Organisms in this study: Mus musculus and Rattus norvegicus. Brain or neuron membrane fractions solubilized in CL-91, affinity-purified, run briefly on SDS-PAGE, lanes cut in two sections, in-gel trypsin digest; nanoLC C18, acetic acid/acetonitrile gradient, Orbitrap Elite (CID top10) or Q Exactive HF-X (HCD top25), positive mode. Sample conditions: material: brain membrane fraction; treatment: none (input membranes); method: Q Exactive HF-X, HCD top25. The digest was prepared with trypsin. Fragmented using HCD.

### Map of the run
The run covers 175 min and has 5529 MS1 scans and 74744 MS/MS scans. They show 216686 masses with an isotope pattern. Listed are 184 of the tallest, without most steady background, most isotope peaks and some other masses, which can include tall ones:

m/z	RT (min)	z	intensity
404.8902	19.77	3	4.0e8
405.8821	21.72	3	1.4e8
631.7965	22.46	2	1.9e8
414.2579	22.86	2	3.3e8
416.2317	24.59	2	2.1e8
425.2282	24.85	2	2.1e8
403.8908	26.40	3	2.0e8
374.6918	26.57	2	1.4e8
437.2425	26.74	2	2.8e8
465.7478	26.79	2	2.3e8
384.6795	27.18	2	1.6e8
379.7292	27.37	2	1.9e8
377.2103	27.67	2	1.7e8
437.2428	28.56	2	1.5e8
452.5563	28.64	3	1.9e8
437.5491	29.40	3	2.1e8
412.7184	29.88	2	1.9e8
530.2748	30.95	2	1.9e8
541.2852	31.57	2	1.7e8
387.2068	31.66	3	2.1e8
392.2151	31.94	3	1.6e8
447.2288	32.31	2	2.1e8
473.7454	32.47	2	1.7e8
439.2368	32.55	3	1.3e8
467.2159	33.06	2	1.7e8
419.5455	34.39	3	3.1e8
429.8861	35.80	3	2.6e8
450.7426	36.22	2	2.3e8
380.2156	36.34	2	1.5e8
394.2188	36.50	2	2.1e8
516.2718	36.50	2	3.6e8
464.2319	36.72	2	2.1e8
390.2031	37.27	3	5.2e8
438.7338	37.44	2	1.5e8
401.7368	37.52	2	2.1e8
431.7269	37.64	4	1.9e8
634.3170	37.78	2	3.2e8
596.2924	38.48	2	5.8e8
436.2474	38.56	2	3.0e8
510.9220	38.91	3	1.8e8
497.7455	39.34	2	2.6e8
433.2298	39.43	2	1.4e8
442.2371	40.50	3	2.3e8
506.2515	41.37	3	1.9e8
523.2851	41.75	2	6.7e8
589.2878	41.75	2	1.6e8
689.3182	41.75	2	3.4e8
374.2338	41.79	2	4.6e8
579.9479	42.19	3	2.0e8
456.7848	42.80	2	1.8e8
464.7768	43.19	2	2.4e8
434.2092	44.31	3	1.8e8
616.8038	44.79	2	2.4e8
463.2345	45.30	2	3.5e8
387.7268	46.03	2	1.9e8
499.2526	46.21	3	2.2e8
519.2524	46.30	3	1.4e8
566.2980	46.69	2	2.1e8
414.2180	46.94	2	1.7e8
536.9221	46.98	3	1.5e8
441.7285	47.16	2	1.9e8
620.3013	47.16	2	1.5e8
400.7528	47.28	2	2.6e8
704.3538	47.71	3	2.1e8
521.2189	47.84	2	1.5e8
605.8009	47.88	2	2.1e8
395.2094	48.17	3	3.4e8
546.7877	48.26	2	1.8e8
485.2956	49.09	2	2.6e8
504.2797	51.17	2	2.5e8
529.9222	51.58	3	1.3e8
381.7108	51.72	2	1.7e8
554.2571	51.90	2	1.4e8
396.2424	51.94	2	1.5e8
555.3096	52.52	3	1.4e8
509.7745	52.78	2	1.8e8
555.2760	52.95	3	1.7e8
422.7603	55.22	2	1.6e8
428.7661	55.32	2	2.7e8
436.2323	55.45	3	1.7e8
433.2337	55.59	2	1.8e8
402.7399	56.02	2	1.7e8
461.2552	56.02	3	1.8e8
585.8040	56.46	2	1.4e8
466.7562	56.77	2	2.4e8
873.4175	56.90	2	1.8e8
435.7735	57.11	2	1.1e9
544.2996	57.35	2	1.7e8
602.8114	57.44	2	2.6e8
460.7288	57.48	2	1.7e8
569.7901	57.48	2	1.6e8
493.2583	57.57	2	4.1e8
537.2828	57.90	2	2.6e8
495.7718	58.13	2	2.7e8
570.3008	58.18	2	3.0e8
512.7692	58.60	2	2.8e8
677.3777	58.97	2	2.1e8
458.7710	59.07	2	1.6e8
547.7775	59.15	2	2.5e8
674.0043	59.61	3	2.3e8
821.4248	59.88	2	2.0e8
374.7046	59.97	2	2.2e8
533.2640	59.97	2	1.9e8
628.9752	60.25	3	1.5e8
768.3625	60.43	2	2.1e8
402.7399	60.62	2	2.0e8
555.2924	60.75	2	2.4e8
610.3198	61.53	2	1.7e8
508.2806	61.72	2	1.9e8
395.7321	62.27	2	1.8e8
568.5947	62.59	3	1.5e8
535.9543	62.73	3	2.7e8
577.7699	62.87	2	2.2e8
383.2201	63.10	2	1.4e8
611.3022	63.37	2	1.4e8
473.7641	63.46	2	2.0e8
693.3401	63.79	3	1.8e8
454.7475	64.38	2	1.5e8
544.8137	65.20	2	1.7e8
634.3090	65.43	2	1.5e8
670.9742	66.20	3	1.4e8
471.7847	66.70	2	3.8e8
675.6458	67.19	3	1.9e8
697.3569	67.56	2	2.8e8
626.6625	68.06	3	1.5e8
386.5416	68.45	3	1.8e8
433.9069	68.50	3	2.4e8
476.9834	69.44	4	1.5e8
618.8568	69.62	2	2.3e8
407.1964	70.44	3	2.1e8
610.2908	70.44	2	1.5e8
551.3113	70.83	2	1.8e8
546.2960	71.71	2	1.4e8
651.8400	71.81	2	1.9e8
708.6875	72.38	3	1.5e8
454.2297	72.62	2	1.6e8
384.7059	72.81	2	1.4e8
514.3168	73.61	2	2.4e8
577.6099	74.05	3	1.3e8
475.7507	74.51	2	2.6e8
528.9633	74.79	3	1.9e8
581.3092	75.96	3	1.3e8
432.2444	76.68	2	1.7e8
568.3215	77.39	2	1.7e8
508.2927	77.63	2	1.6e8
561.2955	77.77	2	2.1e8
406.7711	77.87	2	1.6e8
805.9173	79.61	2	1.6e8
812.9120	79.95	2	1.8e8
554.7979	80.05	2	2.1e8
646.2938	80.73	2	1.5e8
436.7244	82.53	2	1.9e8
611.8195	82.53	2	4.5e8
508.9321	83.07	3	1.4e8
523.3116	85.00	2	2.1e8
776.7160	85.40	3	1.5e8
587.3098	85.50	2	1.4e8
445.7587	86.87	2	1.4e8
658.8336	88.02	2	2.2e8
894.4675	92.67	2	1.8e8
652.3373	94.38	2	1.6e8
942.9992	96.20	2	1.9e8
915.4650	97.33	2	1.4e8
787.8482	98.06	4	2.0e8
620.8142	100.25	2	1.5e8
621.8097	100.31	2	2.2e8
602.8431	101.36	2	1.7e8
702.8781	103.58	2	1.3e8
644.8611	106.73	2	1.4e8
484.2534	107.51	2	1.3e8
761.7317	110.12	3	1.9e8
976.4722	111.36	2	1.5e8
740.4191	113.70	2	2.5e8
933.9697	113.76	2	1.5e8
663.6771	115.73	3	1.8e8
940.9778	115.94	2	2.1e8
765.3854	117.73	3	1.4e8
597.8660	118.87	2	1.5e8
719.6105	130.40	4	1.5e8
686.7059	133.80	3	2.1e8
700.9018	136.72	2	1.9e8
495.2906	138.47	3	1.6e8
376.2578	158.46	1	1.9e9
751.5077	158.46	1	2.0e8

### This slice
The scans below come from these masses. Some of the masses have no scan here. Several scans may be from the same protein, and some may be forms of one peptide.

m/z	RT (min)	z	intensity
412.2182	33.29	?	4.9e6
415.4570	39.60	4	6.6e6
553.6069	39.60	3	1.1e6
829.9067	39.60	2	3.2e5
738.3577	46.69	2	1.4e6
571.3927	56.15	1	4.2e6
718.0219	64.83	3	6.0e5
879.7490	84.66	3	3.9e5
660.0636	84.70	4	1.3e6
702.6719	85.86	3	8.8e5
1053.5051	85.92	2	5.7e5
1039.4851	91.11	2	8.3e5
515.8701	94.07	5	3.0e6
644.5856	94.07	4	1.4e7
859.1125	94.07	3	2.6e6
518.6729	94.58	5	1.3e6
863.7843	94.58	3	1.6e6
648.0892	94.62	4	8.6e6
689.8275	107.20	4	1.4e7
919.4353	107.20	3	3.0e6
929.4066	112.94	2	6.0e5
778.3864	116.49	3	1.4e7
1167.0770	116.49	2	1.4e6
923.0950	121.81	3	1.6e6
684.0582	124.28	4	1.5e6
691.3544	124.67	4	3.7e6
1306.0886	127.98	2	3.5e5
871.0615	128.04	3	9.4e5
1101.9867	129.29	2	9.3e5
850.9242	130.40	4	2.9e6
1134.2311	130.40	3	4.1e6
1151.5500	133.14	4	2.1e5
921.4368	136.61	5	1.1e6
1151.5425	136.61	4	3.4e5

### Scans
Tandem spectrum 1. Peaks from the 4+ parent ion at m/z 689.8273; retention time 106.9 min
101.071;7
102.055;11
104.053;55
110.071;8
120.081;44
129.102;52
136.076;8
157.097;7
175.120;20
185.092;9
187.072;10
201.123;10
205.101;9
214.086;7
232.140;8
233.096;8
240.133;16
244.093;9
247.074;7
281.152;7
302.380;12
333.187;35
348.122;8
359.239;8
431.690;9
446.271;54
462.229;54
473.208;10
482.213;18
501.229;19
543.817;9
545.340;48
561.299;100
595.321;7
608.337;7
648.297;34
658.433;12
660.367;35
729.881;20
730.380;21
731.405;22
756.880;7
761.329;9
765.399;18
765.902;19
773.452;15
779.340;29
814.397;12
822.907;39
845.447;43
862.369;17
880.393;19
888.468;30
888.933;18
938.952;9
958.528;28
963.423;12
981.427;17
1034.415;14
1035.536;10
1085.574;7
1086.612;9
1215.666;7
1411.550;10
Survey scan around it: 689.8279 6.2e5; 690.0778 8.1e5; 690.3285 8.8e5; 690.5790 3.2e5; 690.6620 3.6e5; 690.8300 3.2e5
Assignment: KQEDFMTTMDANEEKINAVVETGR, near certain
What each peak is:
* 175.120 = y1+
* 232.140 = y2+
* 333.187 = y3+
* 462.229 = y4+
* 561.299 = y5+
* 281.152 = y5++
* 660.367 = y6+
* 731.405 = y7+
* 845.447 = y8+
* 958.528 = y9+
* 543.817 = y10++
* 1215.666 = y11+
* 608.337 = y11++
* 729.881 = y13++
* 765.399 = y14++
* 822.907 = y15++
* 938.952 = y17++
* 501.229 = b4+
* 648.297 = b5+
* 779.340 = b6+
* 880.393 = b7+
* 981.427 = b8+
* 756.880 = y14-NH3++
* 814.397 = y15-NH3++
* 240.133 = b2-NH3+
* 120.081 = b2-H2O++
* 185.092 = b3-NH3++
* 761.329 = b6-H2O+
* 862.369 = b7-H2O+
* 431.690 = b7-H2O++
* 963.423 = b8-H2O+
* 482.213 = b8-H2O++
* 187.072 = int DA
* 205.101 = int MT-CO
* 233.096 = int MT
* 244.093 = int NE
* 247.074 = int MD
* 348.122 = int TMD
* 101.071 = imm. Q
* 102.055 = imm. E
* 104.053 = imm. M
* 730.380 = y13++ isotope
* 765.902 = y14++ isotope

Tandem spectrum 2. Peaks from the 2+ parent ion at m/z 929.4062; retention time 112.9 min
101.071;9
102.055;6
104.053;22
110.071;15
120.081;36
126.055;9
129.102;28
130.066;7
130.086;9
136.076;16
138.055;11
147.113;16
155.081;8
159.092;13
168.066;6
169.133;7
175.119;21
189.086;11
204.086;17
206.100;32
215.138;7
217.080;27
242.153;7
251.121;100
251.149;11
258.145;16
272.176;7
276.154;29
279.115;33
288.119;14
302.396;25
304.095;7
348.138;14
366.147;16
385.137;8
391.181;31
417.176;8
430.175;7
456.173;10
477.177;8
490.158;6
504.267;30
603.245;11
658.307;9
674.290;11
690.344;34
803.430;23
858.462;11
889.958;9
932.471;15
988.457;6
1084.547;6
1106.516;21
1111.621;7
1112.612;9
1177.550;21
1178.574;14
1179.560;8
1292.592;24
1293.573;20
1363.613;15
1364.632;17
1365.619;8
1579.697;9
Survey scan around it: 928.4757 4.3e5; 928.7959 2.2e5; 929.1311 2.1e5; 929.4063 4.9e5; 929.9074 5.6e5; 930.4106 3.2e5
Assignment: MFSEADAC(+71.04)ELWIDEK, very likely
What each peak is:
* 147.113 = y1+
* 276.154 = y2+
* 391.181 = y3+
* 504.267 = y4+
* 690.344 = y5+
* 803.430 = y6+
* 932.471 = y7+
* 1106.516 = y8+
* 1177.550 = y9+
* 1292.592 = y10+
* 1363.613 = y11+
* 1579.697 = y13+
* 279.115 = b2+
* 366.147 = b3+
* 129.102 = y1-H2O+
* 130.086 = y1-NH3+
* 258.145 = y2-H2O+
* 348.138 = b3-H2O+
* 477.177 = b4-H2O+
* 251.121 = a2+
* 189.086 = int SE-CO
* 217.080 = int SE
* 288.119 = int SEA
* 304.095 = int C(+71.04)E
* 417.176 = int C(+71.04)EL
* 490.158 = int DAC(+71.04)E
* 102.055 = imm. E
* 104.053 = imm. M
* 120.081 = imm. F
* 159.092 = imm. W
* 1364.632 = y11+ isotope
* 1365.619 = y11+ 2nd isotope

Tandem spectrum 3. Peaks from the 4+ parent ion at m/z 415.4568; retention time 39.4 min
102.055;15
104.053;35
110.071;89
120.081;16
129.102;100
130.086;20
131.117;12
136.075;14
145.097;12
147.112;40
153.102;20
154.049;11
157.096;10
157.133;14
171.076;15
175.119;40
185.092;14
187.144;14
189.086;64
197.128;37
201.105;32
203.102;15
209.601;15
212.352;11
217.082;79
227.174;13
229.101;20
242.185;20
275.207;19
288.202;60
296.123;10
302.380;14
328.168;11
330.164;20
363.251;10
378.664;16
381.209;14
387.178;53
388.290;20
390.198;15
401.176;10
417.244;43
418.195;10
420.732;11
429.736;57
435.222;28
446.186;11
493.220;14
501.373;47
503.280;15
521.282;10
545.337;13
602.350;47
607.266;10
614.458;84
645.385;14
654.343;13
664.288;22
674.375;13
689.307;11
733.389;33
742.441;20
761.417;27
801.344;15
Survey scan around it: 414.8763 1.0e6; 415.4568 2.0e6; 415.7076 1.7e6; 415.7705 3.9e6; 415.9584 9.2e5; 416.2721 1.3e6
Assignment: (-17.03)-QLMHNGHPSEKEIR, near certain
What each peak is:
* 175.119 = y1+
* 288.202 = y2+
* 417.244 = y3+
* 545.337 = y4+
* 674.375 = y5+
* 761.417 = y6+
* 381.209 = y6++
* 429.736 = y7++
* 435.222 = y11+++
* 493.220 = b4+
* 607.266 = b5+
* 664.288 = b6+
* 801.344 = b7+
* 401.176 = b7++
* 420.732 = y7-H2O++
* 197.128 = a2+
* 328.168 = a3+
* 446.186 = int HNGH
* 102.055 = imm. E
* 104.053 = imm. M
* 110.071 = imm. H

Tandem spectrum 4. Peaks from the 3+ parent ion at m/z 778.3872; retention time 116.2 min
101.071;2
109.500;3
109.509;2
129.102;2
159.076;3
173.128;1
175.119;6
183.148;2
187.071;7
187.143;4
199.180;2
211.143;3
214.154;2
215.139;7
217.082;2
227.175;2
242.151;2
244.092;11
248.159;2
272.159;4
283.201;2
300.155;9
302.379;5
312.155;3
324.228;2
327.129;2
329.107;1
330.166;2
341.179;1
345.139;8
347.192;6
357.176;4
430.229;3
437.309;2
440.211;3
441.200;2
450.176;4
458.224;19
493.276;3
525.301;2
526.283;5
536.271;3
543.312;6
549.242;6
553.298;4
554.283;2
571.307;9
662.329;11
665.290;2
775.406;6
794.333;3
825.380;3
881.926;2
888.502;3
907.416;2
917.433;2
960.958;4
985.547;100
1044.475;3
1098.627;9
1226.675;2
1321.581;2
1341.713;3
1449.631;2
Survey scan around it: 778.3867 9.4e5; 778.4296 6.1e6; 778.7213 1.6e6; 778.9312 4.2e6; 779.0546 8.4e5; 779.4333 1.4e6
Assignment: DALLSALSIQNYHLEC(+57.02)NE(+14.02)TK, likely; alternatively DALLSALSIQNYHLE(+14.02)C(+57.02)NETK, long shot
Same sequence; the site is what is uncertain.
What each peak is for the first candidate:
* 248.159 = y2+
* 665.290 = y5+
* 794.333 = y6+
* 907.416 = y7+
* 1044.475 = y8+
* 1321.581 = y10+
* 1449.631 = y11+
* 825.380 = y13++
* 881.926 = y14++
* 917.433 = y15++
* 960.958 = y16++
* 187.071 = b2+
* 300.155 = b3+
* 571.307 = b6+
* 129.102 = y1-H2O+
* 553.298 = b6-H2O+
* 159.076 = a2+
* 272.159 = a3+
* 543.312 = a6+
* 101.071 = imm. Q

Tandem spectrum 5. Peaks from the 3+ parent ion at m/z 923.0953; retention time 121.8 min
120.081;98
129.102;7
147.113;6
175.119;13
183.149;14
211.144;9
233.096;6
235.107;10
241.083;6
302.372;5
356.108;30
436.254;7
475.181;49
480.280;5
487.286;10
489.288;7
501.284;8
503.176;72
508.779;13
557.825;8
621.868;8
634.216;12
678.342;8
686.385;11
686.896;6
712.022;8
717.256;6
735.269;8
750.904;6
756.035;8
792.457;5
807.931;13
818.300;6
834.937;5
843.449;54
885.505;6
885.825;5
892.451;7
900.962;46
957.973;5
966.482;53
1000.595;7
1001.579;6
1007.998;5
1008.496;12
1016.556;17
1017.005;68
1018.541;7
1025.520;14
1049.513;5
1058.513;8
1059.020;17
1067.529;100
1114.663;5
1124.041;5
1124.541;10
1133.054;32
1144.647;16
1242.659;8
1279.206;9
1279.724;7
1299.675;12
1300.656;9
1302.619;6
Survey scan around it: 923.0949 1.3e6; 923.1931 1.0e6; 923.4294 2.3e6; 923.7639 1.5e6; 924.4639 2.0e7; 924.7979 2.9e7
Assignment: (-17.03)-QEDFMTTMDANEEKINAVVETGRR, near certain
What each peak is:
* 175.119 = y1+
* 489.288 = y4+
* 501.284 = y9++
* 557.825 = y10++
* 621.868 = y11++
* 686.385 = y12++
* 750.904 = y13++
* 807.931 = y14++
* 843.449 = y15++
* 900.962 = y16++
* 966.482 = y17++
* 1017.005 = y18++
* 1067.529 = y19++
* 1133.054 = y20++
* 241.083 = b2+
* 356.108 = b3+
* 503.176 = b4+
* 634.216 = b5+
* 735.269 = b6+
* 834.937 = y15-NH3++
* 892.451 = y16-NH3++
* 957.973 = y17-NH3++
* 1007.998 = y18-H2O++
* 1008.496 = y18-NH3++
* 1058.513 = y19-H2O++
* 1059.020 = y19-NH3++
* 1124.041 = y20-H2O++
* 1124.541 = y20-NH3++
* 717.256 = b6-H2O+
* 818.300 = b7-H2O+
* 475.181 = a4+
* 233.096 = int MT
* 120.081 = imm. F
* 686.896 = y12++ isotope
Likely interfering peptide: LPPTAPGVGPLLLQLGPEPPTPHPGVSK (3+), giving y1+ 147.113, b2+ 211.144, b5+ 480.280, y5+ 487.286, b11+ 1000.595, y10+ 1016.556, y12+ 1242.659, y13+ 1299.675

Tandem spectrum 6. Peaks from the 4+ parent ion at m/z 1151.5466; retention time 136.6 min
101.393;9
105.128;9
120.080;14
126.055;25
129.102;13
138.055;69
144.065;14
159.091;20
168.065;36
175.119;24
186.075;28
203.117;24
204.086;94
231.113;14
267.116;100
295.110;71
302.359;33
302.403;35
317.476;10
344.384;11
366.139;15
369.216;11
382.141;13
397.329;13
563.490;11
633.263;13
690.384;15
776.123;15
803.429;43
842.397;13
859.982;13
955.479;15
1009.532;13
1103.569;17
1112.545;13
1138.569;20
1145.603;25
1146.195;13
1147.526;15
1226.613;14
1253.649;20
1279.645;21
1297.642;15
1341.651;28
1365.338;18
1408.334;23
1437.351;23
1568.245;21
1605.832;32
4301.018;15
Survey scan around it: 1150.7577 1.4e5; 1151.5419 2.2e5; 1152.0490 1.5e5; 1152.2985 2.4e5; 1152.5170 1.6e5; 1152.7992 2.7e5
Assignment: M(+15.99)FSEADAC(+57.02)ELWIDEKEQWLNNMQIPEKLEDLEVIQHR, very likely
What each peak is:
* 175.119 = y1+
* 1009.532 = y8+
* 1138.569 = y9+
* 690.384 = y11++
* 1605.832 = y13+
* 803.429 = y13++
* 859.982 = y14++
* 1103.569 = y18++
* 295.110 = b2+
* 382.141 = b3+
* 231.113 = b2-CH4SO+
* 267.116 = a2+
* 120.080 = imm. F
* 159.091 = imm. W

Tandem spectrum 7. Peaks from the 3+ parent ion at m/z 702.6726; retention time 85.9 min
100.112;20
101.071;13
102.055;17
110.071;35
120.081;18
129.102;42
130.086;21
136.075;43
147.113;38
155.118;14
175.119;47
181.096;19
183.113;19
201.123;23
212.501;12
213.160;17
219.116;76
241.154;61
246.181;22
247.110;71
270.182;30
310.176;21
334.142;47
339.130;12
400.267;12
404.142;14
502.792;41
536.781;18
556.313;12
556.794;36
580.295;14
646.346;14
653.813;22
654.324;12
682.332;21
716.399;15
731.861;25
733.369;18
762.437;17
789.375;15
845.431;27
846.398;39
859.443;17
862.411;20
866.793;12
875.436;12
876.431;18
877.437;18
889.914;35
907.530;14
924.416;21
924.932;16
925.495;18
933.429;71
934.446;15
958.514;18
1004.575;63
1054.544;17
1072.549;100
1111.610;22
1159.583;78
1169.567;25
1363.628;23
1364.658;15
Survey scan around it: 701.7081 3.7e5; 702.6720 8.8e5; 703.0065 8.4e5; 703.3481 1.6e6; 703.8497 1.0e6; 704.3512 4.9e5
Assignment: (+27.99)-IVSSNDVGHDEYSTQSLVK, likely
What each peak is:
* 147.113 = y1+
* 246.181 = y2+
* 762.437 = y7+
* 925.495 = y8+
* 1054.544 = y9+
* 1169.567 = y10+
* 653.813 = y11++
* 1363.628 = y12+
* 682.332 = y12++
* 731.861 = y13++
* 789.375 = y14++
* 846.398 = y15++
* 889.914 = y16++
* 933.429 = y17++
* 241.154 = b2+
* 129.102 = y1-H2O+
* 130.086 = y1-NH3+
* 924.416 = y17-H2O++
* 310.176 = b3-H2O+
* 213.160 = a2+
* 404.142 = int SSND
* 101.071 = imm. Q
* 102.055 = imm. E
* 110.071 = imm. H
* 136.075 = imm. Y
* 654.324 = y11++ isotope
* 924.932 = y17-H2O++ isotope

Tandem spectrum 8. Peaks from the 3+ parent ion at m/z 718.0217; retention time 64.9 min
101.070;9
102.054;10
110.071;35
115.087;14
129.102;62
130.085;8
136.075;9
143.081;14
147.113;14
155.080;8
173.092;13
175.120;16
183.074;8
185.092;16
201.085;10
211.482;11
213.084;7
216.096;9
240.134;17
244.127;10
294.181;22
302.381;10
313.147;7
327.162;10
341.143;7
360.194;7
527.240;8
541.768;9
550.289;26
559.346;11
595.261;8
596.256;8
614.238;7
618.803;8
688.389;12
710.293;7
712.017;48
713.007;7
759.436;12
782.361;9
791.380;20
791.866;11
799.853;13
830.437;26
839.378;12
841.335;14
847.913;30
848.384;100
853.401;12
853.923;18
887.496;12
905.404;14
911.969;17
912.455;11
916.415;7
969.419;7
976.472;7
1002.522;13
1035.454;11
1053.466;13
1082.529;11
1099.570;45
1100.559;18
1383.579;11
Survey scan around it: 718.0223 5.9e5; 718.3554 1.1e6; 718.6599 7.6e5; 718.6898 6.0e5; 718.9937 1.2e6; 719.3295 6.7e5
Assignment: EAEKLESEHPDQAQ(+0.98)AILSR, near certain
What each peak is:
* 175.120 = y1+
* 559.346 = y5+
* 688.389 = y6+
* 759.436 = y7+
* 887.496 = y8+
* 1002.522 = y9+
* 1099.570 = y10+
* 550.289 = y10++
* 618.803 = y11++
* 791.380 = y14++
* 847.913 = y15++
* 911.969 = y16++
* 976.472 = y17++
* 201.085 = b2+
* 916.415 = b8+
* 1053.466 = b9+
* 527.240 = b9++
* 1082.529 = y10-NH3+
* 541.768 = y10-NH3++
* 782.361 = y14-H2O++
* 839.378 = y15-NH3++
* 183.074 = b2-H2O+
* 1035.454 = b9-H2O+
* 102.054 = a1+
* 173.092 = a2+
* 712.017 = parent-H2O+++
* 185.092 = int PD-CO
* 213.084 = int PD
* 341.143 = int PDQ
* 101.070 = imm. Q
* 110.071 = imm. H
* 1100.559 = y10+ isotope

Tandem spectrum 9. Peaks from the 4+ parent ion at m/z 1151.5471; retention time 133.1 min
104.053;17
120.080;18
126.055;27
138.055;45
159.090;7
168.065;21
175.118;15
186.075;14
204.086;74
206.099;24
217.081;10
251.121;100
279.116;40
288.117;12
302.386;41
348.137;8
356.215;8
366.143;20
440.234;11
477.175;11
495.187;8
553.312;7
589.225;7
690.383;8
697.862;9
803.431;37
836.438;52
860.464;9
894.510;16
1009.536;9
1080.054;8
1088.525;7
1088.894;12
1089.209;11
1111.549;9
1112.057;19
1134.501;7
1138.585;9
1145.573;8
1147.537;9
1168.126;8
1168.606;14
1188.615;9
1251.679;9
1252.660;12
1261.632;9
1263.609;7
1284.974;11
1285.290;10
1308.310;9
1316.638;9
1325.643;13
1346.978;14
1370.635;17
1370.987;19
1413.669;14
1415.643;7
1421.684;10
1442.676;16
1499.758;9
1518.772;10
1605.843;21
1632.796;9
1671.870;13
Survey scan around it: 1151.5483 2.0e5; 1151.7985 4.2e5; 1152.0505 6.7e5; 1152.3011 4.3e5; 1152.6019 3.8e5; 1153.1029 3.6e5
The same precursor as scan 6, but 3 min earlier. A modification may sit on another residue here, which would move the fragments between the two sites. The peaks in common include that scan's y1+, y8+, y9+, y11++, y13+ and y13++.
Assignment: MFSEADAC(+57.02)ELWIDEKEQWLNNM(+15.99)QIPEKLEDLEVIQHR, very likely
What each peak is:
* 175.118 = y1+
* 440.234 = y3+
* 553.312 = y4+
* 894.510 = y7+
* 1009.536 = y8+
* 1138.585 = y9+
* 1251.679 = y10+
* 690.383 = y11++
* 1605.843 = y13+
* 803.431 = y13++
* 1111.549 = y18++
* 1168.126 = y19++
* 1088.525 = y26+++
* 1308.310 = y31+++
* 279.116 = b2+
* 366.143 = b3+
* 495.187 = b4+
* 1316.638 = y21-NH3++
* 348.137 = b3-H2O+
* 477.175 = b4-H2O+
* 251.121 = a2+
* 288.117 = int SEA
* 104.053 = imm. M
* 120.080 = imm. F
* 159.090 = imm. W
* 1112.057 = y18++ isotope

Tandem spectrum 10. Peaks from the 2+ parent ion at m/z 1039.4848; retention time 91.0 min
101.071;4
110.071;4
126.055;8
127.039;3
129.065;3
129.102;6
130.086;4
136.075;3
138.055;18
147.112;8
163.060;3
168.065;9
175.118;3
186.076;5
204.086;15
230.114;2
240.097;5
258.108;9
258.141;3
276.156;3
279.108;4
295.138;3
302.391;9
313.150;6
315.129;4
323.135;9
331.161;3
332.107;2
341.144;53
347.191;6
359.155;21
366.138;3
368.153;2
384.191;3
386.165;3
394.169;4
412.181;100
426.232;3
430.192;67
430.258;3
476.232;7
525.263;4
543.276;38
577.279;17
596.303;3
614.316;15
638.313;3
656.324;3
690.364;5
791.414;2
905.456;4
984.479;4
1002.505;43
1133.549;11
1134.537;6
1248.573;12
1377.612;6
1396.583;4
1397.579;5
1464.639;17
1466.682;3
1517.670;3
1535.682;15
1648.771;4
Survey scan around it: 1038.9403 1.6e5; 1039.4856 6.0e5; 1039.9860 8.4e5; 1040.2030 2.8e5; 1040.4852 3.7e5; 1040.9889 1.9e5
Assignment: (+27.99)-TQTAIASEDMPNTLTEAEK, very likely
What each peak is:
* 147.112 = y1+
* 276.156 = y2+
* 347.191 = y3+
* 476.232 = y4+
* 577.279 = y5+
* 690.364 = y6+
* 791.414 = y7+
* 905.456 = y8+
* 1002.505 = y9+
* 1133.549 = y10+
* 1248.573 = y11+
* 1377.612 = y12+
* 1464.639 = y13+
* 1535.682 = y14+
* 1648.771 = y15+
* 258.108 = b2+
* 359.155 = b3+
* 430.192 = b4+
* 543.276 = b5+
* 614.316 = b6+
* 129.102 = y1-H2O+
* 130.086 = y1-NH3+
* 258.141 = y2-H2O+
* 1517.670 = y14-H2O+
* 240.097 = b2-H2O+
* 341.144 = b3-H2O+
* 412.181 = b4-H2O+
* 525.263 = b5-H2O+
* 596.303 = b6-H2O+
* 230.114 = a2+
* 331.161 = a3+
* 295.138 = int PNT-H2O
* 313.150 = int PNT
* 332.107 = int SED
* 426.232 = int PNTL
* 656.324 = int PNTLTE
* 101.071 = imm. Q
* 1134.537 = y10+ isotope

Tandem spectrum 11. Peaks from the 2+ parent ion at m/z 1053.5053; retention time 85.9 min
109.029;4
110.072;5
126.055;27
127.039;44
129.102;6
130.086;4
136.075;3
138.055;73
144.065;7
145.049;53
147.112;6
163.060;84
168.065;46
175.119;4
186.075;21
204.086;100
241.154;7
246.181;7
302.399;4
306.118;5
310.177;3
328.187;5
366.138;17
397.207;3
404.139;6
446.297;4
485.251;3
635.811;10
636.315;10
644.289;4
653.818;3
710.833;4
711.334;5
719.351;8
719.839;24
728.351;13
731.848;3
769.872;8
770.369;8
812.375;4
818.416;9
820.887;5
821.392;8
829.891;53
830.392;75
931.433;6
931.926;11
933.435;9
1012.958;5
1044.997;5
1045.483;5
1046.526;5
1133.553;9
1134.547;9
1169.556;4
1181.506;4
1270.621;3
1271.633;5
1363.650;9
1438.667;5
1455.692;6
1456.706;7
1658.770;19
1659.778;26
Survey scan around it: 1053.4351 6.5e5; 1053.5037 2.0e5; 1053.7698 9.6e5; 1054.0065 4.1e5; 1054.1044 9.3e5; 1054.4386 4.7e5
Assignment: (+27.99)-IVSSNDVGHDEYSTQSLVK, toss-up
What each peak is:
* 147.112 = y1+
* 246.181 = y2+
* 446.297 = y4+
* 1169.556 = y10+
* 653.818 = y11++
* 1363.650 = y12+
* 933.435 = y17++
* 241.154 = b2+
* 328.187 = b3+
* 644.289 = b6+
* 1181.506 = b11+
* 129.102 = y1-H2O+
* 130.086 = y1-NH3+
* 310.177 = b3-H2O+
* 397.207 = b4-H2O+
* 1044.997 = parent-NH3++
* 110.072 = imm. H
* 136.075 = imm. Y
* 1045.483 = parent-NH3++ isotope

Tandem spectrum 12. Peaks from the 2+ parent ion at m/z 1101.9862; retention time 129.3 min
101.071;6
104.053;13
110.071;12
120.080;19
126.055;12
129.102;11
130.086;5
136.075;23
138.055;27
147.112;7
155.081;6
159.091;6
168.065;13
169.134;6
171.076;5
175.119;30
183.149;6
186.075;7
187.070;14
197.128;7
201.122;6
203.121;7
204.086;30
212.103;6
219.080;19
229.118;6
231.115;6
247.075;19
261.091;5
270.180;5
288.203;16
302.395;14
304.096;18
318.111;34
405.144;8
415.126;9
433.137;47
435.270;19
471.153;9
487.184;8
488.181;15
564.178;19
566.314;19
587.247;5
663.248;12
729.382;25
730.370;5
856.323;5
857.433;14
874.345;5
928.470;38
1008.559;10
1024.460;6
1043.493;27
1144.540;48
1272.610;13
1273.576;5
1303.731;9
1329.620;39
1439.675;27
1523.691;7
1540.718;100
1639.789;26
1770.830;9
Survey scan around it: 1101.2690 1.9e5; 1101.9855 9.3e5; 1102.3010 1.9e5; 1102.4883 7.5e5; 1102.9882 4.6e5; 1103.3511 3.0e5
Assignment: DMGEMVT(-18.01)QGQTDAQYMFLR, likely
What each peak is:
* 175.119 = y1+
* 288.203 = y2+
* 435.270 = y3+
* 566.314 = y4+
* 729.382 = y5+
* 857.433 = y6+
* 928.470 = y7+
* 1043.493 = y8+
* 1144.540 = y9+
* 1272.610 = y10+
* 1329.620 = y11+
* 1540.718 = y13+
* 1639.789 = y14+
* 1770.830 = y15+
* 247.075 = b2+
* 304.096 = b3+
* 433.137 = b4+
* 564.178 = b5+
* 663.248 = b6+
* 874.345 = b8+
* 1439.675 = y12-H2O+
* 1523.691 = y13-NH3+
* 415.126 = b4-H2O+
* 856.323 = b8-H2O+
* 219.080 = a2+
* 405.144 = a4+
* 187.070 = int GE
* 203.121 = int MV-CO
* 212.103 = int T(-18.01)Q
* 231.115 = int MV
* 261.091 = int EM
* 318.111 = int MGE
* 101.071 = imm. Q
* 104.053 = imm. M
* 120.080 = imm. F
* 136.075 = imm. Y

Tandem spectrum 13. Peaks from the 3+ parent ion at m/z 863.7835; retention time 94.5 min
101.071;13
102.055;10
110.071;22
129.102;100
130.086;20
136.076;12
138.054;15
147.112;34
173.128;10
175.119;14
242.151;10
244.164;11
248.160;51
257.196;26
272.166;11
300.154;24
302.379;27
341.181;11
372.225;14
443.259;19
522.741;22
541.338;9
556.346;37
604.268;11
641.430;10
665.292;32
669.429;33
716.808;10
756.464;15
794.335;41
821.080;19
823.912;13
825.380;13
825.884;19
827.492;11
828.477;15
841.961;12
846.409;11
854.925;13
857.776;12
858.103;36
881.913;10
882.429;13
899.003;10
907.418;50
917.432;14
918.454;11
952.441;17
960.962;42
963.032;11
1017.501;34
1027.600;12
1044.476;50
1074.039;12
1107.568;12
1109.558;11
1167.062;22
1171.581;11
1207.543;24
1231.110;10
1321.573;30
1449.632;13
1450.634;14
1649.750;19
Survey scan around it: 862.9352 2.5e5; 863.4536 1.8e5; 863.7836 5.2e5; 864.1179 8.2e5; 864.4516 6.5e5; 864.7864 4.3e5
Assignment: KKDALLSALSIQNYHLEC(+71.04)NETK, likely
What each peak is:
* 147.112 = y1+
* 248.160 = y2+
* 665.292 = y5+
* 794.335 = y6+
* 907.418 = y7+
* 1044.476 = y8+
* 522.741 = y8++
* 1207.543 = y9+
* 604.268 = y9++
* 1321.573 = y10+
* 1449.632 = y11+
* 1649.750 = y13+
* 825.380 = y13++
* 881.913 = y14++
* 917.432 = y15++
* 960.962 = y16++
* 1017.501 = y17++
* 1074.039 = y18++
* 1109.558 = y19++
* 1167.062 = y20++
* 1231.110 = y21++
* 821.080 = y21+++
* 257.196 = b2+
* 129.102 = b2++
* 372.225 = b3+
* 443.259 = b4+
* 556.346 = b5+
* 669.429 = b6+
* 756.464 = b7+
* 827.492 = b8+
* 1027.600 = b10+
* 841.961 = b15++
* 963.032 = b17++
* 1171.581 = b20++
* 130.086 = y1-NH3+
* 716.808 = y11-NH3++
* 952.441 = y16-NH3++
* 641.430 = a6+
* 857.776 = parent-H2O+++
* 858.103 = parent-NH3+++
* 242.151 = int IQ
* 300.154 = int DAL
* 101.071 = imm. Q
* 102.055 = imm. E
* 110.071 = imm. H
* 136.076 = imm. Y
* 825.884 = y13++ isotope
* 882.429 = y14++ isotope
* 1450.634 = y11+ isotope

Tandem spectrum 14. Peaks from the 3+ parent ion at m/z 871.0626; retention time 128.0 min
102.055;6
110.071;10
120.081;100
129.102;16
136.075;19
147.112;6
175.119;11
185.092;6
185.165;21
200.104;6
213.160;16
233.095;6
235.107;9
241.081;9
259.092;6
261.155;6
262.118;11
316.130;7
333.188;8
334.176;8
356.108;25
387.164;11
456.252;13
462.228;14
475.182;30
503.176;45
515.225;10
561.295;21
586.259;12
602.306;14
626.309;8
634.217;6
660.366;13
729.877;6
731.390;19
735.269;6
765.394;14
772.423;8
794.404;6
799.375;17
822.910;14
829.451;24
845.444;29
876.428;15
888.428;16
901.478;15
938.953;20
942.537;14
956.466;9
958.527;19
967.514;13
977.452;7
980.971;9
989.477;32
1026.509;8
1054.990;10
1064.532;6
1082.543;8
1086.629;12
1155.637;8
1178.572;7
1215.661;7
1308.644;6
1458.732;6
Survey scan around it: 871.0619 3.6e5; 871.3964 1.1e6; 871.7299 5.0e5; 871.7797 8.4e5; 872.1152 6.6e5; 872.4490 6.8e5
Compared with scan 5, the neutral mass is about 156.10 Da lighter. Shared peaks include scan 5's b2+, b3+, b4+, b5+, b6+ and y1+. Shifted by that mass, divided by the ion's charge: scan 5's y4+ to 333.188 (y3+ here), y14++ to 729.877 (y13++ here), y15++ to 765.394 (y14++ here), y16++ to 822.910 (y15++ here), y17++ to 888.428 (y16++ here).
Assignment: (-17.03)-QEDFMTTMDANEEKINAVVETGR, near certain
What each peak is:
* 175.119 = y1+
* 333.188 = y3+
* 462.228 = y4+
* 561.295 = y5+
* 660.366 = y6+
* 845.444 = y8+
* 958.527 = y9+
* 1086.629 = y10+
* 1215.661 = y11+
* 1458.732 = y13+
* 729.877 = y13++
* 765.394 = y14++
* 822.910 = y15++
* 888.428 = y16++
* 938.953 = y17++
* 989.477 = y18++
* 1054.990 = y19++
* 241.081 = b2+
* 356.108 = b3+
* 503.176 = b4+
* 634.217 = b5+
* 735.269 = b6+
* 980.971 = y18-NH3++
* 475.182 = a4+
* 233.095 = int MT
* 259.092 = int EE
* 102.055 = imm. E
* 120.081 = imm. F

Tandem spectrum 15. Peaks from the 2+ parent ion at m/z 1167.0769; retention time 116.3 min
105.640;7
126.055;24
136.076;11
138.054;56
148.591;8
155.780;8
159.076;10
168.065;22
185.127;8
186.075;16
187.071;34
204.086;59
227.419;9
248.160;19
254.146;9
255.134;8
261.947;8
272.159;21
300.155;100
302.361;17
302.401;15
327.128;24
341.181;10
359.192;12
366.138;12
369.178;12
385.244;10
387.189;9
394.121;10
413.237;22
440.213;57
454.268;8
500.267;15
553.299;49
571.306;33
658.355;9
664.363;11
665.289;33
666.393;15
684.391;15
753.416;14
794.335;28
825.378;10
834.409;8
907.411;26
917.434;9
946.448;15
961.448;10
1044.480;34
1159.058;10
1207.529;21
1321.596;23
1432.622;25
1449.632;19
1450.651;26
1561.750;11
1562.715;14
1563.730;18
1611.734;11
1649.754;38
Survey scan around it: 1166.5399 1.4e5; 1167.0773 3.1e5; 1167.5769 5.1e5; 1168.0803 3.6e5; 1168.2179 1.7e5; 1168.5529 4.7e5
Assignment: DALLSALSIQNYHLEC(+57.02)NE(+14.02)TK, likely; alternatively DALLSALSIQNYHLE(+14.02)C(+57.02)NETK, long shot
Same sequence; the site is what is uncertain.
What each peak is for the first candidate:
* 248.160 = y2+
* 665.289 = y5+
* 794.335 = y6+
* 907.411 = y7+
* 1044.480 = y8+
* 1207.529 = y9+
* 1321.596 = y10+
* 1449.632 = y11+
* 1562.715 = y12+
* 1649.754 = y13+
* 825.378 = y13++
* 917.434 = y15++
* 187.071 = b2+
* 300.155 = b3+
* 413.237 = b4+
* 500.267 = b5+
* 571.306 = b6+
* 684.391 = b7+
* 1432.622 = y11-NH3+
* 553.299 = b6-H2O+
* 753.416 = b8-H2O+
* 159.076 = a2+
* 272.159 = a3+
* 385.244 = a4+
* 185.127 = int AL
* 359.192 = int SALS
* 136.076 = imm. Y
* 1450.651 = y11+ isotope
* 1563.730 = y12+ isotope

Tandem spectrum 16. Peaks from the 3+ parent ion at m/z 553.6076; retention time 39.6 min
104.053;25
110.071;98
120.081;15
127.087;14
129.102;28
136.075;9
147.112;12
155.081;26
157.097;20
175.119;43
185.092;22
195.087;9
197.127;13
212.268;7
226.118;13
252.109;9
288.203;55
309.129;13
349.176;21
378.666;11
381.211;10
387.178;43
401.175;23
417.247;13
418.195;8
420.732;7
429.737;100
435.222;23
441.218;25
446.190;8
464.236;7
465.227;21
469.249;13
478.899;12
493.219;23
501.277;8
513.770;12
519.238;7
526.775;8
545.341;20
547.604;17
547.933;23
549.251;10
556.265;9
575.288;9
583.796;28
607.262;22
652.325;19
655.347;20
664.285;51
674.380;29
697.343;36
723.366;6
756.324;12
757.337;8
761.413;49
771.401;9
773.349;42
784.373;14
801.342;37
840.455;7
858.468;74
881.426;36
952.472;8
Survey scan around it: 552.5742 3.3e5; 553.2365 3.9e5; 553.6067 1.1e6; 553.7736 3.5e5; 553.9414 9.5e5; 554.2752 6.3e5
Same neutral mass as scan 3, in a different charge state and at about the same time. Recurring here: scan 3's y2+, y3+, y4+, y5+, y6+, y6++, y7++ and y11+++.
Assignment: (-17.03)-QLMHNGHPSEKEIR, near certain
What each peak is:
* 175.119 = y1+
* 288.203 = y2+
* 417.247 = y3+
* 545.341 = y4+
* 674.380 = y5+
* 761.413 = y6+
* 381.211 = y6++
* 858.468 = y7+
* 429.737 = y7++
* 526.775 = y9++
* 583.796 = y10++
* 652.325 = y11++
* 435.222 = y11+++
* 478.899 = y12+++
* 493.219 = b4+
* 607.262 = b5+
* 664.285 = b6+
* 801.342 = b7+
* 401.175 = b7++
* 840.455 = y7-H2O+
* 420.732 = y7-H2O++
* 575.288 = y10-NH3++
* 197.127 = a2+
* 465.227 = a4+
* 773.349 = a7+
* 547.604 = parent-H2O+++
* 547.933 = parent-NH3+++
* 157.097 = int PS-CO
* 185.092 = int PS
* 195.087 = int GH
* 252.109 = int HN
* 309.129 = int HNG
* 446.190 = int HNGH
* 104.053 = imm. M
* 110.071 = imm. H

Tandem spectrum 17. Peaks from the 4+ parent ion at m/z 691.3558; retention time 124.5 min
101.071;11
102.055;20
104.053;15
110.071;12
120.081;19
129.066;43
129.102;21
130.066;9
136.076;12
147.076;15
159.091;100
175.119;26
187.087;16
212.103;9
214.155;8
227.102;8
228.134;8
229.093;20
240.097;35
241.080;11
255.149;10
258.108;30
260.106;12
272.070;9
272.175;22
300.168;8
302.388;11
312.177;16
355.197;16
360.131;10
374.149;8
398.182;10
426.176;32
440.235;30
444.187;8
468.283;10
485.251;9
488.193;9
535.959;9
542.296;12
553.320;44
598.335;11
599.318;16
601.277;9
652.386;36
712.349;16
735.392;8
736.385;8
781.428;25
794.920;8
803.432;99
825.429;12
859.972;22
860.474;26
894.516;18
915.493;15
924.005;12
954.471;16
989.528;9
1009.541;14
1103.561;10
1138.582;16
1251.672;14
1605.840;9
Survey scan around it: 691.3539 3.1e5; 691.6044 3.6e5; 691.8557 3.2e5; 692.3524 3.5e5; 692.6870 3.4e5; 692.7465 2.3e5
Compared with scan 6, the neutral mass is about 1840.76 Da lighter. The peaks in common include scan 6's y1+, y8+, y9+, y13+, y13++, y14++ and y18++.
Assignment: EQWLNNMQIPEKLEDLEVIQHR, near certain
What each peak is:
* 175.119 = y1+
* 312.177 = y2+
* 440.235 = y3+
* 553.320 = y4+
* 652.386 = y5+
* 781.428 = y6+
* 894.516 = y7+
* 1009.541 = y8+
* 1138.582 = y9+
* 1251.672 = y10+
* 1605.840 = y13+
* 803.432 = y13++
* 535.959 = y13+++
* 859.972 = y14++
* 924.005 = y15++
* 989.528 = y16++
* 1103.561 = y18++
* 258.108 = b2+
* 444.187 = b3+
* 794.920 = y13-NH3++
* 915.493 = y15-NH3++
* 240.097 = b2-H2O+
* 241.080 = b2-NH3+
* 426.176 = b3-H2O+
* 102.055 = a1+
* 227.102 = int PE
* 228.134 = int LN
* 229.093 = int NN
* 260.106 = int MQ
* 272.175 = int WL-CO
* 300.168 = int WL
* 355.197 = int PEK
* 360.131 = int NNM
* 374.149 = int NMQ
* 468.283 = int IPEK
* 488.193 = int NNMQ
* 712.349 = int PEKLED
* 101.071 = imm. Q
* 104.053 = imm. M
* 110.071 = imm. H
* 159.091 = imm. W
* 860.474 = y14++ isotope

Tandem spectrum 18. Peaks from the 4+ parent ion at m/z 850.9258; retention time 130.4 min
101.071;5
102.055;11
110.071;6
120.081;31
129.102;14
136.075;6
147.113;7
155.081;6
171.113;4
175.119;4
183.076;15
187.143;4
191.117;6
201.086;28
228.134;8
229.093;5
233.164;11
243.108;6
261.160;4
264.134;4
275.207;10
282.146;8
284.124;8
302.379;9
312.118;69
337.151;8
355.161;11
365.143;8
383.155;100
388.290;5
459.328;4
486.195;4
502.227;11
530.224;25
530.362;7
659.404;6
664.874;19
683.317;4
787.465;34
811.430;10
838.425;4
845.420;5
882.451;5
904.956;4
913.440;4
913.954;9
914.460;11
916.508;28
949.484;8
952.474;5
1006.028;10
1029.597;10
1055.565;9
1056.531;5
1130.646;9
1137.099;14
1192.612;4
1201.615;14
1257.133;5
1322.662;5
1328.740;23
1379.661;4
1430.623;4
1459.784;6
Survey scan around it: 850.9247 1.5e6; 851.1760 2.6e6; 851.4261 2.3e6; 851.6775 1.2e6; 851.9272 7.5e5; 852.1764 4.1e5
Assignment: (-17.03)-QAEAFLNNQEYVLAHTEMPTTLEGAEAAIKK, near certain
What each peak is:
* 147.113 = y1+
* 275.207 = y2+
* 388.290 = y3+
* 459.328 = y4+
* 530.362 = y5+
* 659.404 = y6+
* 787.465 = y8+
* 916.508 = y9+
* 1029.597 = y10+
* 1130.646 = y11+
* 1328.740 = y13+
* 664.874 = y13++
* 1459.784 = y14+
* 913.954 = y17++
* 949.484 = y18++
* 1006.028 = y19++
* 1055.565 = y20++
* 1137.099 = y21++
* 1201.615 = y22++
* 1322.662 = y24++
* 183.076 = b2+
* 312.118 = b3+
* 383.155 = b4+
* 530.224 = b5+
* 129.102 = y1-H2O+
* 904.956 = y17-H2O++
* 1192.612 = y22-H2O++
* 1257.133 = y23-NH3++
* 365.143 = b4-H2O+
* 155.081 = a2+
* 284.124 = a3+
* 355.161 = a4+
* 502.227 = a5+
* 201.086 = int AE
* 228.134 = int LN
* 229.093 = int NN
* 233.164 = int FL-CO
* 243.108 = int NQ
* 261.160 = int FL
* 486.195 = int NNQE
* 101.071 = imm. Q
* 102.055 = imm. E
* 110.071 = imm. H
* 120.081 = imm. F
* 136.075 = imm. Y
* 914.460 = y17++ isotope

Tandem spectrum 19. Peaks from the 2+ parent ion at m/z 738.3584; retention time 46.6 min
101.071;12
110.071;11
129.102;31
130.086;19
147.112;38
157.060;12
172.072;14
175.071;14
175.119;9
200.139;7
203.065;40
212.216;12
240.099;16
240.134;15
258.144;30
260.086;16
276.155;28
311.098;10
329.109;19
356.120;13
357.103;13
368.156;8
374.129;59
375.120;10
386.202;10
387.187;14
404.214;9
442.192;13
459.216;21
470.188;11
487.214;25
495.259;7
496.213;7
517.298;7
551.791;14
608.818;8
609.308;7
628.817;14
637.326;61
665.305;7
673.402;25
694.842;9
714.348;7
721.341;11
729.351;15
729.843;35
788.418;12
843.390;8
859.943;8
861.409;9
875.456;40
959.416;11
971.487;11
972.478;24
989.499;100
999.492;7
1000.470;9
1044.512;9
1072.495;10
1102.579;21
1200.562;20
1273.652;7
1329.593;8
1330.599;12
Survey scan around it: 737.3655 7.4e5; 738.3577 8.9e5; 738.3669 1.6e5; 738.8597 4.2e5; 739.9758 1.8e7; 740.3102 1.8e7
Assignment: SDGNINSDRIQEK, near certain
What each peak is:
* 147.112 = y1+
* 276.155 = y2+
* 404.214 = y3+
* 517.298 = y4+
* 673.402 = y5+
* 788.418 = y6+
* 875.456 = y7+
* 989.499 = y8+
* 495.259 = y8++
* 1102.579 = y9+
* 551.791 = y9++
* 608.818 = y10++
* 1273.652 = y11+
* 637.326 = y11++
* 694.842 = y12++
* 203.065 = b2+
* 260.086 = b3+
* 374.129 = b4+
* 487.214 = b5+
* 959.416 = b9+
* 1072.495 = b10+
* 1200.562 = b11+
* 1329.593 = b12+
* 665.305 = b12++
* 129.102 = y1-H2O+
* 130.086 = y1-NH3+
* 258.144 = y2-H2O+
* 386.202 = y3-H2O+
* 387.187 = y3-NH3+
* 971.487 = y8-H2O+
* 972.478 = y8-NH3+
* 628.817 = y11-NH3++
* 356.120 = b4-H2O+
* 357.103 = b4-NH3+
* 470.188 = b5-NH3+
* 175.071 = a2+
* 459.216 = a5+
* 1044.512 = a10+
* 729.351 = parent-H2O++
* 729.843 = parent-NH3++
* 172.072 = int GN
* 101.071 = imm. Q
* 1330.599 = b12+ isotope

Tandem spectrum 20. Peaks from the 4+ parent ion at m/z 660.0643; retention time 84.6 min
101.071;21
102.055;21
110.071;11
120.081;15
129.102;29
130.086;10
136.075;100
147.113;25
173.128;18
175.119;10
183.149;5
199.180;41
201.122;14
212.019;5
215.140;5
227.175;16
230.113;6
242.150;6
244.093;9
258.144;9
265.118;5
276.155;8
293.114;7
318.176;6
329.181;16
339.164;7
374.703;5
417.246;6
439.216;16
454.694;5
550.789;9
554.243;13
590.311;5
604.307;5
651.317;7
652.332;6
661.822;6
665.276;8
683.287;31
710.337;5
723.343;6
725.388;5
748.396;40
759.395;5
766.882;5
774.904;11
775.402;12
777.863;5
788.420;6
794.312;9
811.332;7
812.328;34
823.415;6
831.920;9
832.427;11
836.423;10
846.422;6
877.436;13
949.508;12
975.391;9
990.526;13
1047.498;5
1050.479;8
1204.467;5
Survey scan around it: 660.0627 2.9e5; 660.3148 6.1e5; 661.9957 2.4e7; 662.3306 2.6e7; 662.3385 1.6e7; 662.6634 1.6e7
Assignment: LLTQHENIKNEIDNYEEDYQ(+0.98)K, near certain
What each peak is:
* 147.113 = y1+
* 276.155 = y2+
* 439.216 = y3+
* 554.243 = y4+
* 683.287 = y5+
* 812.328 = y6+
* 975.391 = y7+
* 1204.467 = y9+
* 227.175 = b2+
* 836.423 = b7+
* 949.508 = b8+
* 774.904 = b13++
* 831.920 = b14++
* 129.102 = y1-H2O+
* 130.086 = y1-NH3+
* 258.144 = y2-H2O+
* 665.276 = y5-H2O+
* 794.312 = y6-H2O+
* 823.415 = b14-NH3++
* 199.180 = a2+
* 215.140 = int LT
* 230.113 = int TQ
* 244.093 = int EN
* 265.118 = int YE-CO
* 293.114 = int YE
* 101.071 = imm. Q
* 102.055 = imm. E
* 110.071 = imm. H
* 136.075 = imm. Y
* 775.402 = b13++ isotope
* 832.427 = b14++ isotope

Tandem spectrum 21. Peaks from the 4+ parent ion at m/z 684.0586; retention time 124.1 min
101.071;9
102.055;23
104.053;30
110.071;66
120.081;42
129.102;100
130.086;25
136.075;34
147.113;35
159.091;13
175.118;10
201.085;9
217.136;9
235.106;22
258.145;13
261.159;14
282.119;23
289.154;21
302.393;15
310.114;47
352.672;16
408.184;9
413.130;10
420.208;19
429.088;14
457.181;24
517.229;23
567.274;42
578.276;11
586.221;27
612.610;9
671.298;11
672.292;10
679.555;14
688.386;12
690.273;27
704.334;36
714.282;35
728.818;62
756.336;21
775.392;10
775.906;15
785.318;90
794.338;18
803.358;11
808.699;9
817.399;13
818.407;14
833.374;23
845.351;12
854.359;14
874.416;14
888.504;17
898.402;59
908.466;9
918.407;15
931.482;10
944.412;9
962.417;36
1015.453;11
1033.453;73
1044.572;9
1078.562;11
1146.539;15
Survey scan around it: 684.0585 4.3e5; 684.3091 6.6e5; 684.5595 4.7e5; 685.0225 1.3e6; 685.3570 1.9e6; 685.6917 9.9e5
Assignment: (+27.99)-SGHFEQAIKEGEDMIAEEHFGSEK, likely; alternatively S(+27.99)GHFEQAIKEGEDMIAEEHFGSEK, long shot
Same sequence; the site is what is uncertain.
What each peak is for the first candidate:
* 147.113 = y1+
* 420.208 = y4+
* 567.274 = y5+
* 704.334 = y6+
* 352.672 = y6++
* 833.374 = y7+
* 962.417 = y8+
* 1033.453 = y9+
* 517.229 = y9++
* 1146.539 = y10+
* 854.359 = y15++
* 918.407 = y16++
* 612.610 = y16+++
* 808.699 = y21+++
* 310.114 = b3+
* 457.181 = b4+
* 586.221 = b5+
* 714.282 = b6+
* 785.318 = b7+
* 898.402 = b8+
* 578.276 = b10++
* 671.298 = b12++
* 728.818 = b13++
* 794.338 = b14++
* 129.102 = y1-H2O+
* 130.086 = y1-NH3+
* 258.145 = y2-H2O+
* 408.184 = y7-H2O++
* 944.412 = y8-H2O+
* 845.351 = y15-H2O++
* 282.119 = a3+
* 679.555 = parent-H2O++++
* 201.085 = int AE
* 101.071 = imm. Q
* 102.055 = imm. E
* 104.053 = imm. M
* 110.071 = imm. H
* 120.081 = imm. F

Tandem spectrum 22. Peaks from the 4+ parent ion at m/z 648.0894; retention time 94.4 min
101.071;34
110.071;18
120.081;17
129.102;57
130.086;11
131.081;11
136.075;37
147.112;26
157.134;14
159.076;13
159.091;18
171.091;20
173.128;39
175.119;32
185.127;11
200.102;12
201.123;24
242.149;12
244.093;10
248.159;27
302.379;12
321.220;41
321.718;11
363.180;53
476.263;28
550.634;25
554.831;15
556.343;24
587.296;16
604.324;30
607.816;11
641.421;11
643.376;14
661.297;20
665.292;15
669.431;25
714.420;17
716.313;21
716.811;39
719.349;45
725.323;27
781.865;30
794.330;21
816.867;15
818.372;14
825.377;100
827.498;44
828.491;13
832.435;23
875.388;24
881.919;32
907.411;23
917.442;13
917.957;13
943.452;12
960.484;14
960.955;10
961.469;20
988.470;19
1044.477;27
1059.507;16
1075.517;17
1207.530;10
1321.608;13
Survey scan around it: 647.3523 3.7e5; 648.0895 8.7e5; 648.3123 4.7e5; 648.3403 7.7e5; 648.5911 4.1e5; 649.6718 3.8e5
Assignment: KKDALLSALSIQNYHLEC(+57.02)NE(+14.02)TK, very likely
What each peak is:
* 147.112 = y1+
* 248.159 = y2+
* 665.292 = y5+
* 794.330 = y6+
* 907.411 = y7+
* 1044.477 = y8+
* 1207.530 = y9+
* 661.297 = y10++
* 725.323 = y11++
* 781.865 = y12++
* 825.377 = y13++
* 881.919 = y14++
* 917.442 = y15++
* 960.955 = y16++
* 129.102 = b2++
* 556.343 = b5+
* 669.431 = b6+
* 827.498 = b8+
* 130.086 = y1-NH3+
* 716.313 = y11-H2O++
* 716.811 = y11-NH3++
* 816.867 = y13-NH3++
* 131.081 = int SA-CO
* 157.134 = int AL-CO
* 159.076 = int SA
* 173.128 = int LS-CO
* 185.127 = int AL
* 201.123 = int LS
* 242.149 = int IQ
* 101.071 = imm. Q
* 110.071 = imm. H
* 136.075 = imm. Y
* 828.491 = b8+ isotope
* 917.957 = y15++ isotope
* 961.469 = y16++ isotope

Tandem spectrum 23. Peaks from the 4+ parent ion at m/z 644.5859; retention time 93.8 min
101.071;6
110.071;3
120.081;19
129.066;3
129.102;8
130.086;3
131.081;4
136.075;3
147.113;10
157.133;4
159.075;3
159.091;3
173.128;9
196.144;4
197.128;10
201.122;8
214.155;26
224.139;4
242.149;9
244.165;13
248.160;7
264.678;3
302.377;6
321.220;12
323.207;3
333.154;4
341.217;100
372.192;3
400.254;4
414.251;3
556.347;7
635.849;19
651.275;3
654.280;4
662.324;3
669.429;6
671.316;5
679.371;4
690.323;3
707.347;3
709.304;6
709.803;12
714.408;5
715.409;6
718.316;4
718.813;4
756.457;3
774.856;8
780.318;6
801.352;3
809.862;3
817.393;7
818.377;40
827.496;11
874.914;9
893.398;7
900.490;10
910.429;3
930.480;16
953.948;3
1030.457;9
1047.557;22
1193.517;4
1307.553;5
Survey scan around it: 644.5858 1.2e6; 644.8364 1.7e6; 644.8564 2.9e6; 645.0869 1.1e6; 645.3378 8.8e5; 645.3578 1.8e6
Compared with scan 22, the neutral mass is about 14.01 Da lighter. Shared peaks include scan 22's b2++, b5+, b6+, b8+, y1+ and y2+. Shifted by that mass: scan 22's y5+ to 651.275, y6+ to 780.318, y7+ to 893.398, y8+ to 1030.457, y9+ to 1193.517.
Assignment: KKDALLSALSIQNYHLEC(+57.02)NETK, near certain
What each peak is:
* 147.113 = y1+
* 248.160 = y2+
* 651.275 = y5+
* 780.318 = y6+
* 893.398 = y7+
* 1030.457 = y8+
* 1193.517 = y9+
* 1307.553 = y10+
* 654.280 = y10++
* 718.316 = y11++
* 774.856 = y12++
* 818.377 = y13++
* 874.914 = y14++
* 910.429 = y15++
* 953.948 = y16++
* 129.102 = b2++
* 556.347 = b5+
* 669.429 = b6+
* 756.457 = b7+
* 827.496 = b8+
* 414.251 = b8++
* 130.086 = y1-NH3+
* 709.304 = y11-H2O++
* 709.803 = y11-NH3++
* 809.862 = y13-NH3++
* 101.071 = imm. Q
* 110.071 = imm. H
* 136.075 = imm. Y
* 718.813 = y11++ isotope

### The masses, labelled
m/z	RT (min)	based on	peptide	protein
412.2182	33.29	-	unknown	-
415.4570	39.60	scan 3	(-17.03)-QLMHNGHPSEKEIR	Sptbn1
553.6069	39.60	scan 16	(-17.03)-QLMHNGHPSEKEIR	Sptbn1
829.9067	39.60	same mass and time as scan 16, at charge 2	(-17.03)-QLMHNGHPSEKEIR	Sptbn1
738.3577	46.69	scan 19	SDGNINSDRIQEK	Sptbn1
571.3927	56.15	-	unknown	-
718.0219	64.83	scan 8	EAEKLESEHPDQAQ(+0.98)AILSR	Sptbn1
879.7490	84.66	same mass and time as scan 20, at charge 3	LLTQHENIKNEIDNYEEDYQ(+0.98)K	Sptbn1
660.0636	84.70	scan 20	LLTQHENIKNEIDNYEEDYQ(+0.98)K	Sptbn1
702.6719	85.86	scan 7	(+27.99)-IVSSNDVGHDEYSTQSLVK (uncertain)	Sptbn1, if the peptide is right
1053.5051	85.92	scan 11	(+27.99)-IVSSNDVGHDEYSTQSLVK (only a guess)	Sptbn1, if the peptide is right
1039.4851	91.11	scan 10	(+27.99)-TQTAIASEDMPNTLTEAEK	Sptbn1
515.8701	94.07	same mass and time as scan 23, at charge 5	KKDALLSALSIQNYHLEC(+57.02)NETK	Sptbn1
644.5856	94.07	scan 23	KKDALLSALSIQNYHLEC(+57.02)NETK	Sptbn1
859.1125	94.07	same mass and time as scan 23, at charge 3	KKDALLSALSIQNYHLEC(+57.02)NETK	Sptbn1
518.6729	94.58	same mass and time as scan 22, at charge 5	KKDALLSALSIQNYHLEC(+57.02)NE(+14.02)TK	Sptbn1
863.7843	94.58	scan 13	KKDALLSALSIQNYHLEC(+71.04)NETK (uncertain)	Sptbn1, if the peptide is right
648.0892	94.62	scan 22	KKDALLSALSIQNYHLEC(+57.02)NE(+14.02)TK	Sptbn1
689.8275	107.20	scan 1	KQEDFMTTMDANEEKINAVVETGR	Sptbn1
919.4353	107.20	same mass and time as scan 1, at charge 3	KQEDFMTTMDANEEKINAVVETGR	Sptbn1
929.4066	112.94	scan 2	MFSEADAC(+71.04)ELWIDEK	Sptbn1
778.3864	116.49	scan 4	DALLSALSIQNYHLEC(+57.02)NE(+14.02)TK (site uncertain)	Sptbn1
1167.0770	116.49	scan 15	DALLSALSIQNYHLEC(+57.02)NE(+14.02)TK (uncertain)	Sptbn1, if the peptide is right
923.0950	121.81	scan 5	(-17.03)-QEDFMTTMDANEEKINAVVETGRR	Sptbn1
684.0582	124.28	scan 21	(+27.99)-SGHFEQAIKEGEDMIAEEHFGSEK (site uncertain)	Sptbn1
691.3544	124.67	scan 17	EQWLNNMQIPEKLEDLEVIQHR	Sptbn1
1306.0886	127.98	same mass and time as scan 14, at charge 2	(-17.03)-QEDFMTTMDANEEKINAVVETGR	Sptbn1
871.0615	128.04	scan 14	(-17.03)-QEDFMTTMDANEEKINAVVETGR	Sptbn1
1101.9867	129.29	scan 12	DMGEMVT(-18.01)QGQTDAQYMFLR (uncertain)	Sptbn1, if the peptide is right
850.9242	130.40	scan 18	(-17.03)-QAEAFLNNQEYVLAHTEMPTTLEGAEAAIKK	Sptbn1
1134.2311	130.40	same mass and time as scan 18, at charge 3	(-17.03)-QAEAFLNNQEYVLAHTEMPTTLEGAEAAIKK	Sptbn1
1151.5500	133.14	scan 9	MFSEADAC(+57.02)ELWIDEKEQWLNNM(+15.99)QIPEKLEDLEVIQHR	Sptbn1
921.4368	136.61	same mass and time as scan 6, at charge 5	M(+15.99)FSEADAC(+57.02)ELWIDEKEQWLNNMQIPEKLEDLEVIQHR	Sptbn1
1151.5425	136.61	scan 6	M(+15.99)FSEADAC(+57.02)ELWIDEKEQWLNNMQIPEKLEDLEVIQHR	Sptbn1

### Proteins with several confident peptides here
- Scans 1, 2, 3, 4, 5, 6, 8, 9, 10, 14, 16, 17, 18, 19, 20, 21, 22 and 23: 15 peptides of Spectrin beta chain, non-erythrocytic 1 (Sptbn1, Q62261). These scans cover residues 691-714, 854-890, 914-927, 947-968, 1018-1036, 1081-1120, 1180-1234 and 1237-1249 of its 2363 residues. Scans 7, 11, 12, 13 and 15 may belong here too.